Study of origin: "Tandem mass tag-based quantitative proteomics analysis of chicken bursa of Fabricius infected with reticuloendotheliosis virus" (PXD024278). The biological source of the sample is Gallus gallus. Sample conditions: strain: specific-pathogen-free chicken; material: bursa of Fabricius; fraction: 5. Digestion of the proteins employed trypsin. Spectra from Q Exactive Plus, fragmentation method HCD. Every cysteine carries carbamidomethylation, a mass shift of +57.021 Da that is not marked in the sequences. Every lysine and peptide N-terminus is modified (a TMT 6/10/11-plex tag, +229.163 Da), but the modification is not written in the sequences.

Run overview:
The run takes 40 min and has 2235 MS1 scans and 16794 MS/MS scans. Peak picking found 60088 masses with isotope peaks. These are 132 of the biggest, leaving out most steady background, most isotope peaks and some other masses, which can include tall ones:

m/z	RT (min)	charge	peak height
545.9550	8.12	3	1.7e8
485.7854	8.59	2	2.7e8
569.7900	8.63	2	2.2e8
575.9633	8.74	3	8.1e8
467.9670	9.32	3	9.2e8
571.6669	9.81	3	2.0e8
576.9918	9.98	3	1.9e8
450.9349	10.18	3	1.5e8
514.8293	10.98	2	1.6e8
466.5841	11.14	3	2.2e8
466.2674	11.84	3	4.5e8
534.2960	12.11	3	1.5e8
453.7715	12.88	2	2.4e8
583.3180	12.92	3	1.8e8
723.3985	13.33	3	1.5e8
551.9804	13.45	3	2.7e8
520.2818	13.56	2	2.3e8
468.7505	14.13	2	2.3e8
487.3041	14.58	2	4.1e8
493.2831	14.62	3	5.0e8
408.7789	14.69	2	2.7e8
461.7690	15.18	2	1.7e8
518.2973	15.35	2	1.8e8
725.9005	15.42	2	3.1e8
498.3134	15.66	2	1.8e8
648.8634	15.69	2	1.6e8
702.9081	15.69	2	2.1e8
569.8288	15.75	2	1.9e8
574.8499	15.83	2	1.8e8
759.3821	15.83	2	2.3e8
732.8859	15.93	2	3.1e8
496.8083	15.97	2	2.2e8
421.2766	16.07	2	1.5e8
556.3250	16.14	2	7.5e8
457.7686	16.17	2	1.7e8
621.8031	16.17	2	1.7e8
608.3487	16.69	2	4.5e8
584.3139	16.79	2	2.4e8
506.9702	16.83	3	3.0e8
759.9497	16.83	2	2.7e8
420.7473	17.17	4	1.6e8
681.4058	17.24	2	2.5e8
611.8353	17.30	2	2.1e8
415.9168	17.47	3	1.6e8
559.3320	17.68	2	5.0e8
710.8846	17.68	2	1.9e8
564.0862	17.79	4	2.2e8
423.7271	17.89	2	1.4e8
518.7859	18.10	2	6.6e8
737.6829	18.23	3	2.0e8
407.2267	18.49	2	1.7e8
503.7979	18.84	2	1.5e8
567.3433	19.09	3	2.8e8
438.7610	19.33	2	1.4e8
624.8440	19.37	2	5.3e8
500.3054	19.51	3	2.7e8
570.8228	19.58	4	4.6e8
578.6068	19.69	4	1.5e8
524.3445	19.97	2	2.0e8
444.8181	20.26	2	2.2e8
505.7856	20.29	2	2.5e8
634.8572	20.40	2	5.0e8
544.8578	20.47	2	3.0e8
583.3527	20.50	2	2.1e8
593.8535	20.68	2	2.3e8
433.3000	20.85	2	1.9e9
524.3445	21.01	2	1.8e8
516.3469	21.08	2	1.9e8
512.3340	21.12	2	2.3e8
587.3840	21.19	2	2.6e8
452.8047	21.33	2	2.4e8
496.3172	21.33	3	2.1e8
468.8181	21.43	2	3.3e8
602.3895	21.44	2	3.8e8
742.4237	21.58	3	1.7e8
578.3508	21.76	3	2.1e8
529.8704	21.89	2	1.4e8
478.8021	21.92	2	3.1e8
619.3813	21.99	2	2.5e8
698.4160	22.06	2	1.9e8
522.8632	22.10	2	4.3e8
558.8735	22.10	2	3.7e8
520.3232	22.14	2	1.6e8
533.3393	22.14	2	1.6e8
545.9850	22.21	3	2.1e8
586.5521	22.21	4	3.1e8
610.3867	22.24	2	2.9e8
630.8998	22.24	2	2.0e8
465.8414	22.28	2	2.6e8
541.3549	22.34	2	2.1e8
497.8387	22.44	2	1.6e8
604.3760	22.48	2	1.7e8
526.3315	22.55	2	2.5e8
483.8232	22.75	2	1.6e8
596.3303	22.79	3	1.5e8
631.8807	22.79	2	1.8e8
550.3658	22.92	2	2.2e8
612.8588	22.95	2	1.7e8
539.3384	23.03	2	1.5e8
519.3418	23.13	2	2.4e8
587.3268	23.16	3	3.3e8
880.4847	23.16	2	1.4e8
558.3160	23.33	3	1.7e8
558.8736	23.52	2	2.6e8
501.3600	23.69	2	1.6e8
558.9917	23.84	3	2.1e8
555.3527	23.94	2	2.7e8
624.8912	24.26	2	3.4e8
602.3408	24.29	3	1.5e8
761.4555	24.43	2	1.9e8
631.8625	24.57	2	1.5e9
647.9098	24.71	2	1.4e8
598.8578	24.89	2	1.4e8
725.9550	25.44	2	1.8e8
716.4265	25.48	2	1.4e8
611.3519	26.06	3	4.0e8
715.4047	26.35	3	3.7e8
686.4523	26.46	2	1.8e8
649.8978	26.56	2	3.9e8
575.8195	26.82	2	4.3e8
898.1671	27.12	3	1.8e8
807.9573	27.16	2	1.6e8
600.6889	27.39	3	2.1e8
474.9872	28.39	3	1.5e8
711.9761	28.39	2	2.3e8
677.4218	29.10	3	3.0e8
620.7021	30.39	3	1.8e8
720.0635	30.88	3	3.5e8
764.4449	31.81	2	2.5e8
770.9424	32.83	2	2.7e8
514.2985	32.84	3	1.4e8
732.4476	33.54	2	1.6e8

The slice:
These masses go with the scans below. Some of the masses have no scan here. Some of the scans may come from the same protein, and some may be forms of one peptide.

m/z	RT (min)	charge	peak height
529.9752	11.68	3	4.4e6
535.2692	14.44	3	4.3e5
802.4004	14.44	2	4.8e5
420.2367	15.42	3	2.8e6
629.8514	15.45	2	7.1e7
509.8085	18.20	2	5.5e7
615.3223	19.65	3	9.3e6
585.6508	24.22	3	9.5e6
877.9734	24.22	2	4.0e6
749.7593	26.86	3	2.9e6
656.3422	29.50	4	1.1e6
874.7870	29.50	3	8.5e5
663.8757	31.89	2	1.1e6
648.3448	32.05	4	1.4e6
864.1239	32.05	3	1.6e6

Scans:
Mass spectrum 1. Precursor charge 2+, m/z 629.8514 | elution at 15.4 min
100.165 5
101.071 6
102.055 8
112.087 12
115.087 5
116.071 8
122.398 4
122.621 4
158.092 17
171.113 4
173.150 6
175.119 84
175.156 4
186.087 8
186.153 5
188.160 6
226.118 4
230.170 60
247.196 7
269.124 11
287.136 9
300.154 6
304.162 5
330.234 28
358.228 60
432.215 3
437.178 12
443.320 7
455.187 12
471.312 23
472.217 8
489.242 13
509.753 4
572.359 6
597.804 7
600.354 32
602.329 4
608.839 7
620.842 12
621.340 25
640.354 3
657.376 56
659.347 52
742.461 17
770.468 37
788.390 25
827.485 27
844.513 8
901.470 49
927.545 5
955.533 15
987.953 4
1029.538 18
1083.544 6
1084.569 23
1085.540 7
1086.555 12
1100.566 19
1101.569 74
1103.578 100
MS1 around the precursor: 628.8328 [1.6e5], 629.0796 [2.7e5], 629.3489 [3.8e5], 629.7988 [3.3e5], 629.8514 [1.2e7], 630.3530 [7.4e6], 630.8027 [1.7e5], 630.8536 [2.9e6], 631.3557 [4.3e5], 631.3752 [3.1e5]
Peak annotations:
- y1+ +R, 175.119
- y2+ +E, 304.162
- y3+ +Q, 432.215
- y4+ +G, 489.242
- y5+ +L, 602.329
- y6+ +G, 659.347
- y7+ +E, 788.390
- y8+ +L, 901.470
- b1+ +Q, 358.228
- b2+ +L, 471.312
- b3+ +E, 600.354
- b4+ +G, 657.376
- b5+ +L, 770.468
- b6+ +G, 827.485
- b7+ +Q, 955.533
- y1-NH3+, 158.092
- y2-NH3+, 287.136
- y4-NH3+, 472.217
- b4-NH3+, 640.354
- a1+, 330.234
- a2+, 443.320
- a3+, 572.359
- a5+, 742.461
- a7+, 927.545
- precursor-H2O++, 620.842
- precursor-NH3++, 621.340
- GL internal, 171.113
- GQ internal, 186.087
- LEG internal, 300.154
- imm. Q, 101.071
- imm. E, 102.055
- imm. R-NH3, 112.087
- tag ion, 230.170
Candidate: QLEGLGQER
How sure: 0.99
From: Keratin, type II cytoskeletal 8 (KRT8, A0A8V0ZQC1) (or a close relative)

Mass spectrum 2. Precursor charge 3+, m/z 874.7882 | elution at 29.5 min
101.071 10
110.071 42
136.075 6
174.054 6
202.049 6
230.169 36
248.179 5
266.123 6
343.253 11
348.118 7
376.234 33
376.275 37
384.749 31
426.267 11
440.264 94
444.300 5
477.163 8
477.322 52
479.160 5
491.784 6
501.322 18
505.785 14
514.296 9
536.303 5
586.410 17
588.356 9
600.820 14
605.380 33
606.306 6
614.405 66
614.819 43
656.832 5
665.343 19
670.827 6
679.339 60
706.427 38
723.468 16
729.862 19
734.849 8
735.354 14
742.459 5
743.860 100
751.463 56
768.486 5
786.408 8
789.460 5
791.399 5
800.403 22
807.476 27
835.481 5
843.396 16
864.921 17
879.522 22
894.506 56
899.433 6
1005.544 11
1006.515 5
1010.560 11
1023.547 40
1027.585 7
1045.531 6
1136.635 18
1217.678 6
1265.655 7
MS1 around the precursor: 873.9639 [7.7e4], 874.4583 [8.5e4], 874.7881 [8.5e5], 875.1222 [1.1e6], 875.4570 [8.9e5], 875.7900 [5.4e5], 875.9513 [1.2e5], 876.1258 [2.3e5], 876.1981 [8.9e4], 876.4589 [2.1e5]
Peak annotations:
- y1+ +K, 376.275
- y2+ +T, 477.322
- y3+ +Q, 605.380
- y4+ +T, 706.427
- y5+ +T, 807.476
- y6+ +S, 894.506
- y7+ +E, 1023.547
- y8+ +L, 1136.635
- b1+ +L, 343.253
- b2+ +T, 444.300
- b3+ +G, 501.322
- b4+ +L, 614.405
- b5+ +H, 751.463
- b5++, 376.234
- b6+ +Q, 879.522
- b6++, 440.264
- b7+ +M, 1010.560
- b7++, 505.785
- b8++ +W[+31.9898], 614.819
- b9++ +E, 679.339
- b10++ +E, 743.860
- b11++ +L, 800.403
- b12++ +E, 864.921
- y3-NH3+, 588.356
- y5-H2O+, 789.460
- y7-H2O+, 1005.544
- y7-NH3+, 1006.515
- b8-NH3++, 606.306
- b9-NH3++, 670.827
- b10-H2O++, 734.849
- b10-NH3++, 735.354
- b11-H2O++, 791.399
- b13-H2O++, 899.433
- a4+, 586.410
- a5+, 723.468
- HQ internal, 266.123
- W[+31.9898]E internal, 348.118
- W[+31.9898]EE internal, 477.163
- MW[+31.9898]E internal, 479.160
- imm. Q, 101.071
- imm. H, 110.071
- tag ion, 230.169
Candidate: LTGLHQMW[+31.9898]EELESTTQTK
How sure: 0.90
From: Spectrin beta chain (SPTBN1, A0A1D5PJY1)

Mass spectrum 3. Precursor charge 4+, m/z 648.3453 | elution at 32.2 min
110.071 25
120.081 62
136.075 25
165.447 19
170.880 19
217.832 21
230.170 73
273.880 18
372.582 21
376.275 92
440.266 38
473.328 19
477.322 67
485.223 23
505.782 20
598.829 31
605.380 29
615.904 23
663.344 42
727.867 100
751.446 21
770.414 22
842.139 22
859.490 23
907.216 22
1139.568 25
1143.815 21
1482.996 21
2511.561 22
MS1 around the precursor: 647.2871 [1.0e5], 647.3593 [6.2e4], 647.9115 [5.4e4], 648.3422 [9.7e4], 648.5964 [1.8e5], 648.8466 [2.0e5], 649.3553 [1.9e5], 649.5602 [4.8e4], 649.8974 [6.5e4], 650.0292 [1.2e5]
Relative to scan 2, the neutral mass is about 31.99 Da lighter. Shared peaks include scan 2's b6++, b7++, y1+, y2+ and y3+. Shifted by that mass, divided by the ion's charge: that scan's b8++ to 598.829, b9++ to 663.344, b10++ to 727.867.
Peak annotations:
- y1+ +K, 376.275
- y2+ +T, 477.322
- y3+ +Q, 605.380
- b6++, 440.266
- b7++ +M, 505.782
- b8++ +W, 598.829
- b9++ +E, 663.344
- b10++ +E, 727.867
- a3+, 473.328
- imm. H, 110.071
- tag ion, 230.170
Candidate: LTGLHQMWEELESTTQTK
How sure: 0.90
From: Spectrin beta chain (SPTBN1, A0A1D5PJY1)

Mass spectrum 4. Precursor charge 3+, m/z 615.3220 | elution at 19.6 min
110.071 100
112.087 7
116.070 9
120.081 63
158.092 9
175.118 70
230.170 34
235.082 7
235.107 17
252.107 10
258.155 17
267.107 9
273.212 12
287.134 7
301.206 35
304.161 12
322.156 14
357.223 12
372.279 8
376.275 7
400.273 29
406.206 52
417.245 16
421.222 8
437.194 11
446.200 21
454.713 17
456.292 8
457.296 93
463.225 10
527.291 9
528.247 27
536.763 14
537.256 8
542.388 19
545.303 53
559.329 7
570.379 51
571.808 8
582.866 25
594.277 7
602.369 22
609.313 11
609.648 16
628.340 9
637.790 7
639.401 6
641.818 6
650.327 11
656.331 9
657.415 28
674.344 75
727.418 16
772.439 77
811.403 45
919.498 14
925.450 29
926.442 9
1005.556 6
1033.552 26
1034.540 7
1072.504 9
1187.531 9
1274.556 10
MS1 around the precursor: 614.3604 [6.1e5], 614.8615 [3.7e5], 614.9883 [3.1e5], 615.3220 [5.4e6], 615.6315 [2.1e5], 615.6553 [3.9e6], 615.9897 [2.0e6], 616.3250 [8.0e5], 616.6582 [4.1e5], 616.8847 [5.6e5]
Peak annotations:
- y1+ +R, 175.118
- y2+ +E, 304.161
- y3+ +I, 417.245
- y4+ +Q, 545.303
- y5+ +E, 674.344
- y6+ +H, 811.403
- y6++, 406.206
- y7+ +N, 925.450
- y7++, 463.225
- y8+ +F, 1072.504
- y8++, 536.763
- y9+ +N[+0.9840], 1187.531
- y9++, 594.277
- y10+ +S, 1274.556
- y10++, 637.790
- b1+ +A, 301.206
- b2+ +V, 400.273
- b3+ +G, 457.296
- b4+ +I, 570.379
- b5+ +S, 657.415
- b6+ +N[+0.9840], 772.439
- b7+ +F, 919.498
- b8+ +N, 1033.552
- b10++ +HE, 650.327
- y1-NH3+, 158.092
- y2-NH3+, 287.134
- y4-H2O+, 527.291
- y5-H2O+, 656.331
- y7-NH3++, 454.713
- y8-NH3++, 528.247
- b5-H2O+, 639.401
- b10-NH3++, 641.818
- a1+, 273.212
- a2+, 372.279
- a4+, 542.388
- a8+, 1005.556
- precursor-H2O+++, 609.313
- precursor-NH3+++, 609.648
- NH internal, 252.107
- HE internal, 267.107
- imm. H, 110.071
- imm. R-NH3, 112.087
- imm. F, 120.081
- tag ion, 230.170
Candidate: AVGISN[+0.9840]FNHEQIER
How sure: 0.99
From: aldose reductase (AKR1B1, A0A8V0YJV4)

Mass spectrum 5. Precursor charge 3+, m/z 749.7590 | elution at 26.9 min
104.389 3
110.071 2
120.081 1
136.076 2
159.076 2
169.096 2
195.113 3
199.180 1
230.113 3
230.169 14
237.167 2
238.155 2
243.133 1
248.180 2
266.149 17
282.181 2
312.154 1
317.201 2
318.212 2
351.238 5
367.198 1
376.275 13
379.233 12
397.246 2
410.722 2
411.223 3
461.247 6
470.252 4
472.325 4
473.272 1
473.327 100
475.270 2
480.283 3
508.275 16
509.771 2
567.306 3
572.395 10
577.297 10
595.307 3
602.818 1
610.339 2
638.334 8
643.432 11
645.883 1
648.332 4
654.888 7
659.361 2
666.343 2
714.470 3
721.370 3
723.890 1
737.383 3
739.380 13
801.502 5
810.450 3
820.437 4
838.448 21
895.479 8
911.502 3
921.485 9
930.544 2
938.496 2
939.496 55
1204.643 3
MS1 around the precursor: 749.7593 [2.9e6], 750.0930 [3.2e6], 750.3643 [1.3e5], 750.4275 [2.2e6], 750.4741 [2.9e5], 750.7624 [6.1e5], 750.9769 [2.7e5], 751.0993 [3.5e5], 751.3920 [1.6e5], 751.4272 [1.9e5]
Peak annotations:
- y1+ +K, 376.275
- y2+ +P, 473.327
- y2++, 237.167
- y3+ +V, 572.395
- y4+ +A, 643.432
- y5+ +A, 714.470
- y6+ +S, 801.502
- y7+ +E, 930.544
- y11++, 654.888
- b1+ +S, 317.201
- b3+ +TG, 475.270
- b4+ +Y, 638.334
- b5+ +T, 739.380
- b6+ +V, 838.448
- b7+ +T, 939.496
- b10+ +PPA, 1204.643
- y11-H2O++, 645.883
- b5-H2O+, 721.370
- b6-H2O+, 820.437
- b7-H2O+, 921.485
- a4+, 610.339
- a6+, 810.450
- a7+, 911.502
- TG internal, 159.076
- PA internal, 169.096
- PP internal, 195.113
- SAA internal, 230.113
- LE internal, 243.133
- PPA internal, 266.149
- PAL internal, 282.181
- TPPA internal, 367.198
- PPAL internal, 379.233
- PALE internal, 411.223
- PPALE internal, 508.275
- PPALES internal, 595.307
- imm. Y, 136.076
- tag ion, 230.169
Candidate: STGYTVTPPALESAAVPK
How sure: 0.99
From: Keratin, type II cytoskeletal 8 (KRT8, A0A8V0ZQC1) (or a close relative)

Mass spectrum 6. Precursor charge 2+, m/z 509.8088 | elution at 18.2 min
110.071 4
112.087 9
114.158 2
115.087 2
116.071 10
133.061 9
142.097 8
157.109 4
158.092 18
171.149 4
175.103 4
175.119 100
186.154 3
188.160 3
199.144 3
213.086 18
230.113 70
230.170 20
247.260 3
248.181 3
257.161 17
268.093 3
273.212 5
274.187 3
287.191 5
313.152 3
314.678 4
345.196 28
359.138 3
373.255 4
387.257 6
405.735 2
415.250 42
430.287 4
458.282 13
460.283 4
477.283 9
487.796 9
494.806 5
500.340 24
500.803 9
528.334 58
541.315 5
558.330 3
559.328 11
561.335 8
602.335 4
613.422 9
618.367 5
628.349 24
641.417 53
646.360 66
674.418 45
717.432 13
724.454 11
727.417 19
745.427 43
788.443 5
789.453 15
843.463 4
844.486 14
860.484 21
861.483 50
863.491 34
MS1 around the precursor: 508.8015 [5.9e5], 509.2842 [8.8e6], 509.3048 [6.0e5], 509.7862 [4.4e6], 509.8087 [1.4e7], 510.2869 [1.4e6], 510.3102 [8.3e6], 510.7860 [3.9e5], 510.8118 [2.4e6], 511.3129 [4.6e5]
Peak annotations:
- y1+ +R, 175.119
- y2+ +V, 274.187
- y3+ +V, 373.255
- y4+ +S, 460.283
- y5+ +T, 561.335
- y6+ +L, 674.418
- b1+ +D, 345.196
- b2+ +L, 458.282
- b3+ +T, 559.328
- b4+ +S, 646.360
- b5+ +V, 745.427
- y1-H2O+, 157.109
- y1-NH3+, 158.092
- y2-NH3+, 257.161
- b3-H2O+, 541.315
- b4-H2O+, 628.349
- b5-H2O+, 727.417
- a2+, 430.287
- a4+, 618.367
- a5+, 717.432
- precursor-H2O++, 500.803
- VV-CO internal, 171.149
- VV internal, 199.144
- imm. R-NH3, 112.087
- tag ion, 230.170
Candidate: DLTSVVR
How sure: 0.99
From: Spectrin beta chain (SPTBN1, A0A1D5PJY1)

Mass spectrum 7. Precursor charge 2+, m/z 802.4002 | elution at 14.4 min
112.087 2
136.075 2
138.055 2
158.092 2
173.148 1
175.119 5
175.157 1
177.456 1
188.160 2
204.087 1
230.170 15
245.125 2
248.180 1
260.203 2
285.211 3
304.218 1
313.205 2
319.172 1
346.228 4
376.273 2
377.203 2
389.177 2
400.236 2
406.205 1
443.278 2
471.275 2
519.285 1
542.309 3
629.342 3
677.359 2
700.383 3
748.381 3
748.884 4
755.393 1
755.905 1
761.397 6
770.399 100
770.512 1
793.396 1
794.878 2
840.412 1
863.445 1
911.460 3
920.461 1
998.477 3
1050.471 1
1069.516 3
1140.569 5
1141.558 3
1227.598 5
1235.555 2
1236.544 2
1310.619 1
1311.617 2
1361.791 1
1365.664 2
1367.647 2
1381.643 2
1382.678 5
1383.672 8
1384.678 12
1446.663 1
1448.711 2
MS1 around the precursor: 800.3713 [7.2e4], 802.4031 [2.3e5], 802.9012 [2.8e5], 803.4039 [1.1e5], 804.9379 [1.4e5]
Peak annotations:
- y1+ +R, 175.119
- y3+ +GS, 319.172
- y4+ +S, 406.205
- y5+ +L, 519.285
- y7+ +GT, 677.359
- y8+ +Y, 840.412
- y9+ +A, 911.460
- y10+ +S, 998.477
- y11+ +A, 1069.516
- y12+ +A, 1140.569
- y13+ +S, 1227.598
- b1+ +M[+15.9949], 377.203
- y1-NH3+, 158.092
- y2-NH3+, 245.125
- y4-NH3+, 389.177
- b2-CH4SO+, 400.236
- b3-CH4SO+, 471.275
- b4-CH4SO+, 542.309
- b5-CH4SO+, 629.342
- b6-CH4SO+, 700.383
- b7-CH4SO+, 863.445
- b8-CH4SO+, 920.461
- precursor-CH4SO++, 770.399
- precursor-H2O++, 793.396
- imm. R-NH3, 112.087
- imm. Y, 136.075
- tag ion, 230.170
Candidate: M[+15.9949]SAASAYGTLSGSR
How sure: 0.99
From: Keratin, type II cytoskeletal 8 (KRT8, A0A8V0ZQC1) (or a close relative)

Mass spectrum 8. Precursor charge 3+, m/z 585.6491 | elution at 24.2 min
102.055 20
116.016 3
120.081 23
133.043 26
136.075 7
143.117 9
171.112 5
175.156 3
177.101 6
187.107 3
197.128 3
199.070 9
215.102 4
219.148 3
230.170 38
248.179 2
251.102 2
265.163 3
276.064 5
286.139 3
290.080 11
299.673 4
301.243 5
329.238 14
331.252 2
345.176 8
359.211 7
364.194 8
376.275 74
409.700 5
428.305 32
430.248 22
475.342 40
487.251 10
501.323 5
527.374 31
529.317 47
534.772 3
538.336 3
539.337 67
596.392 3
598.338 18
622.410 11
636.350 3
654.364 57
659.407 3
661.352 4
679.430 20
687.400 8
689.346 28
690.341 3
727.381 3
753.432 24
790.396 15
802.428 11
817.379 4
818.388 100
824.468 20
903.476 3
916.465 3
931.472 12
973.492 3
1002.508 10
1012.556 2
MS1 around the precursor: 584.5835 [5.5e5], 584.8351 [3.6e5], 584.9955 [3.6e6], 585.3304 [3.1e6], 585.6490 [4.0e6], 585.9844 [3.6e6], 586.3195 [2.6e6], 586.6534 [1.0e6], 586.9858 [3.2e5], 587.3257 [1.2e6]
Peak annotations:
- y1+ +K, 376.275
- y2+ +Y, 539.337
- y3+ +D, 654.364
- y4+ +V, 753.432
- y5+ +A, 824.468
- b1+ +E, 359.211
- b2+ +A, 430.248
- b3+ +V, 529.317
- b4+ +C, 689.346
- b5+ +E, 818.388
- b6+ +I, 931.472
- b7+ +A, 1002.508
- y3-H2O+, 636.350
- a3+, 501.323
- a4+, 661.352
- a5+, 790.396
- a6+, 903.476
- AV-CO internal, 143.117
- AV internal, 171.112
- VD-CO internal, 187.107
- VD internal, 215.102
- AVD internal, 286.139
- CE internal, 290.080
- imm. E, 102.055
- imm. C(cam), 133.043
- imm. Y, 136.075
- tag ion, 230.170
Candidate: EAVCEIAVDYK
How sure: 0.99
From: Spectrin beta chain (SPTBN1, A0A1D5PJY1)

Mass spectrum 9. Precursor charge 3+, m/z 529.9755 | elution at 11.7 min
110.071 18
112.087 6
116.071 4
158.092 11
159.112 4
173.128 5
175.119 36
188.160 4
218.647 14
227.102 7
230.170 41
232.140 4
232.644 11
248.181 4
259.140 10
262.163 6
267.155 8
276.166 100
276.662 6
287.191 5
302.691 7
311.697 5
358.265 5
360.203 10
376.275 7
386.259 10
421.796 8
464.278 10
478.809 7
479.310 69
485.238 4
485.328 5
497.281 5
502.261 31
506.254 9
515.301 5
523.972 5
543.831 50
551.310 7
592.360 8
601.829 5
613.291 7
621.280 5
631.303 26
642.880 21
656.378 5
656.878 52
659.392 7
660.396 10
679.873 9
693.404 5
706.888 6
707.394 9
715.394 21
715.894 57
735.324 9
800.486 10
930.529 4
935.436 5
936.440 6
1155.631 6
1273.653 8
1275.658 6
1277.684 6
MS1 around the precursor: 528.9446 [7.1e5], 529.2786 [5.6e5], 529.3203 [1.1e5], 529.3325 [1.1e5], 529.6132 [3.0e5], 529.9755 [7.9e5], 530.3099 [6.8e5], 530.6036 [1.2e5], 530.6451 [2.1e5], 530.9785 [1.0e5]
Peak annotations:
- y1+ +R, 175.119
- y2+ +T, 276.166
- y4+ +PE, 502.261
- y5+ +E, 631.303
- y8++ +VKD, 601.829
- b1+ +G, 287.191
- b2+ +V, 386.259
- b3+ +V, 485.328
- b4++ +K, 421.796
- b5++ +D, 479.310
- b6++ +E, 543.831
- b7++ +P, 592.360
- b8++ +E, 656.878
- y1-NH3+, 158.092
- y2-NH3+, 259.140
- y4-NH3+, 485.238
- y5-H2O+, 613.291
- a2+, 358.265
- precursor-H2O+++, 523.972
- EP internal, 227.102
- imm. R-NH3, 112.087
- tag ion, 230.170
Candidate: GVVKDEPETR
How sure: 0.99
From: Tyrosine-protein kinase receptor (IGF-1R, M1SQS2)

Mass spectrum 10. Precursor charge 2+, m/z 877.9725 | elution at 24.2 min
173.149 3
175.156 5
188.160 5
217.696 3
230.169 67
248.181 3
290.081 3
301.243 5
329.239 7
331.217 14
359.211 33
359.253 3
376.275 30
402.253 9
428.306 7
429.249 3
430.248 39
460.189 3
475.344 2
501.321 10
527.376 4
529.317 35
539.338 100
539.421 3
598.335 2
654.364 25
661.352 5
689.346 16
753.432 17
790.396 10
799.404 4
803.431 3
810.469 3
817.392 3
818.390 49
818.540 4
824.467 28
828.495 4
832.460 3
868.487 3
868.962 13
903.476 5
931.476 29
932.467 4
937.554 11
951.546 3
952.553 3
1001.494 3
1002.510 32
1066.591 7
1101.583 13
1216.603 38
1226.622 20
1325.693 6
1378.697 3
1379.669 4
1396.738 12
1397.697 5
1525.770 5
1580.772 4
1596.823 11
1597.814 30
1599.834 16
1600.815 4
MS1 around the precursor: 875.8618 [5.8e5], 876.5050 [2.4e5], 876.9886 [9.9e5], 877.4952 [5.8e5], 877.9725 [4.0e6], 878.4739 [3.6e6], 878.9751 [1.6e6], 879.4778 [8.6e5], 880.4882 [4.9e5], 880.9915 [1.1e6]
The same neutral mass as scan 8, in a different charge state and at about the same time. Shared peaks include that scan's b5+, b6+, b7+, y1+, y2+, y3+, y4+ and y5+.
Peak annotations:
- y1+ +K, 376.275
- y2+ +Y, 539.338
- y3+ +D, 654.364
- y4+ +V, 753.432
- y5+ +A, 824.467
- y6+ +I, 937.554
- y7+ +E, 1066.591
- y8+ +C, 1226.622
- y9+ +V, 1325.693
- y10+ +A, 1396.738
- b1+ +E, 359.211
- b2+ +A, 430.248
- b3+ +V, 529.317
- b4+ +C, 689.346
- b5+ +E, 818.390
- b6+ +I, 931.476
- b7+ +A, 1002.510
- b8+ +V, 1101.583
- b9+ +D, 1216.603
- b10+ +Y, 1379.669
- a1+, 331.217
- a2+, 402.253
- a3+, 501.321
- a4+, 661.352
- a5+, 790.396
- a6+, 903.476
- precursor-H2O++, 868.962
- CE internal, 290.081
- tag ion, 230.169
Candidate: EAVCEIAVDYK
How sure: 0.99
From: Spectrin beta chain (SPTBN1, A0A1D5PJY1)

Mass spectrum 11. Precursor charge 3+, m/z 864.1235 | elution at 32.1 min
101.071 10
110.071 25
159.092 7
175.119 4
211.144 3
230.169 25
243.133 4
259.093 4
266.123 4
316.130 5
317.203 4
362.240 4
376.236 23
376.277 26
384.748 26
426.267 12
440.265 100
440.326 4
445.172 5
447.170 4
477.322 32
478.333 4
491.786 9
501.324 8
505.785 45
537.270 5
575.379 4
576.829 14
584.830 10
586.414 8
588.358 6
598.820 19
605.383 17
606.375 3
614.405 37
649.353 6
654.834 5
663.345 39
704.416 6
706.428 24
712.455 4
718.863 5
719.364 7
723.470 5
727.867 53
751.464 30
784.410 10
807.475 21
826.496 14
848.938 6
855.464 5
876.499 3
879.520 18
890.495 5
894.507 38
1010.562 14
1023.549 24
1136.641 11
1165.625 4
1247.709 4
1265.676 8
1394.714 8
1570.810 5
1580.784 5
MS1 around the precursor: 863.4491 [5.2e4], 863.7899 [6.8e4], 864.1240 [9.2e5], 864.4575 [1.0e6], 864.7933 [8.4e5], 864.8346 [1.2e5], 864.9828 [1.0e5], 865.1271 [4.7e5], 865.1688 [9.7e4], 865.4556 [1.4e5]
The same neutral mass as scan 3, in a different charge state and at about the same time. Recurring here: scan 3's b6++, b7++, b8++, b9++, b10++, y1+, y2+ and y3+.
Peak annotations:
- y1+ +K, 376.277
- y2+ +T, 477.322
- y3+ +Q, 605.383
- y4+ +T, 706.428
- y5+ +T, 807.475
- y6+ +S, 894.507
- y7+ +E, 1023.549
- y8+ +L, 1136.641
- y9+ +E, 1265.676
- y10+ +E, 1394.714
- y11+ +W, 1580.784
- b3+ +LTG, 501.324
- b4+ +L, 614.405
- b5+ +H, 751.464
- b5++, 376.236
- b6+ +Q, 879.520
- b6++, 440.265
- b7+ +M, 1010.562
- b7++, 505.785
- b8++ +W, 598.820
- b9++ +E, 663.345
- b10++ +E, 727.867
- b11++ +L, 784.410
- b12++ +E, 848.938
- y3-NH3+, 588.358
- y6-H2O+, 876.499
- b9-NH3++, 654.834
- b10-H2O++, 718.863
- a4+, 586.414
- a5+, 723.470
- EL internal, 243.133
- EE internal, 259.093
- HQ internal, 266.123
- WE internal, 316.130
- WEE internal, 445.172
- MWE internal, 447.170
- imm. Q, 101.071
- imm. H, 110.071
- imm. W, 159.092
- tag ion, 230.169
- b10-H2O++ isotope, 719.364
Candidate: LTGLHQMWEELESTTQTK
How sure: 0.99
From: Spectrin beta chain (SPTBN1, A0A1D5PJY1)

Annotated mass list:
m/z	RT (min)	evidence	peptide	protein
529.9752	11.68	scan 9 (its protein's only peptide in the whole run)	GVVKDEPETR	IGF-1R (rests on one peptide)
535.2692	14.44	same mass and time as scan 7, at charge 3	M[+15.9949]SAASAYGTLSGSR	KRT8 (or a close relative)
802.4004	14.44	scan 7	M[+15.9949]SAASAYGTLSGSR	KRT8 (or a close relative)
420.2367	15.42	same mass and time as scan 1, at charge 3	QLEGLGQER	KRT8 (or a close relative)
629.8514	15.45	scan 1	QLEGLGQER	KRT8 (or a close relative)
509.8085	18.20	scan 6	DLTSVVR	SPTBN1
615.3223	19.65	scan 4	AVGISN[+0.9840]FNHEQIER	AKR1B1
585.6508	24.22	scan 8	EAVCEIAVDYK	SPTBN1
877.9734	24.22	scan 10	EAVCEIAVDYK	SPTBN1
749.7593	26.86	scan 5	STGYTVTPPALESAAVPK	KRT8 (or a close relative)
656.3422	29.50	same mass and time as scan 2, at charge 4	LTGLHQMW[+31.9898]EELESTTQTK	SPTBN1
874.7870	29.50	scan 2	LTGLHQMW[+31.9898]EELESTTQTK	SPTBN1
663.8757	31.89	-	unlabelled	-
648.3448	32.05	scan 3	LTGLHQMWEELESTTQTK	SPTBN1
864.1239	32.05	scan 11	LTGLHQMWEELESTTQTK	SPTBN1

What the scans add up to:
- Scans 1, 5 and 7: 3 peptides of Keratin, type II cytoskeletal 8 (KRT8, A0A8V0ZQC1). These scans cover residues 34-47, 152-160 and 433-450 of its 476 residues.
- Scans 2, 3, 6, 8, 10 and 11: 3 peptides of Spectrin beta chain (SPTBN1, A0A1D5PJY1). These scans cover residues 669-675, 1355-1372 and 2258-2268 of its 2362 residues.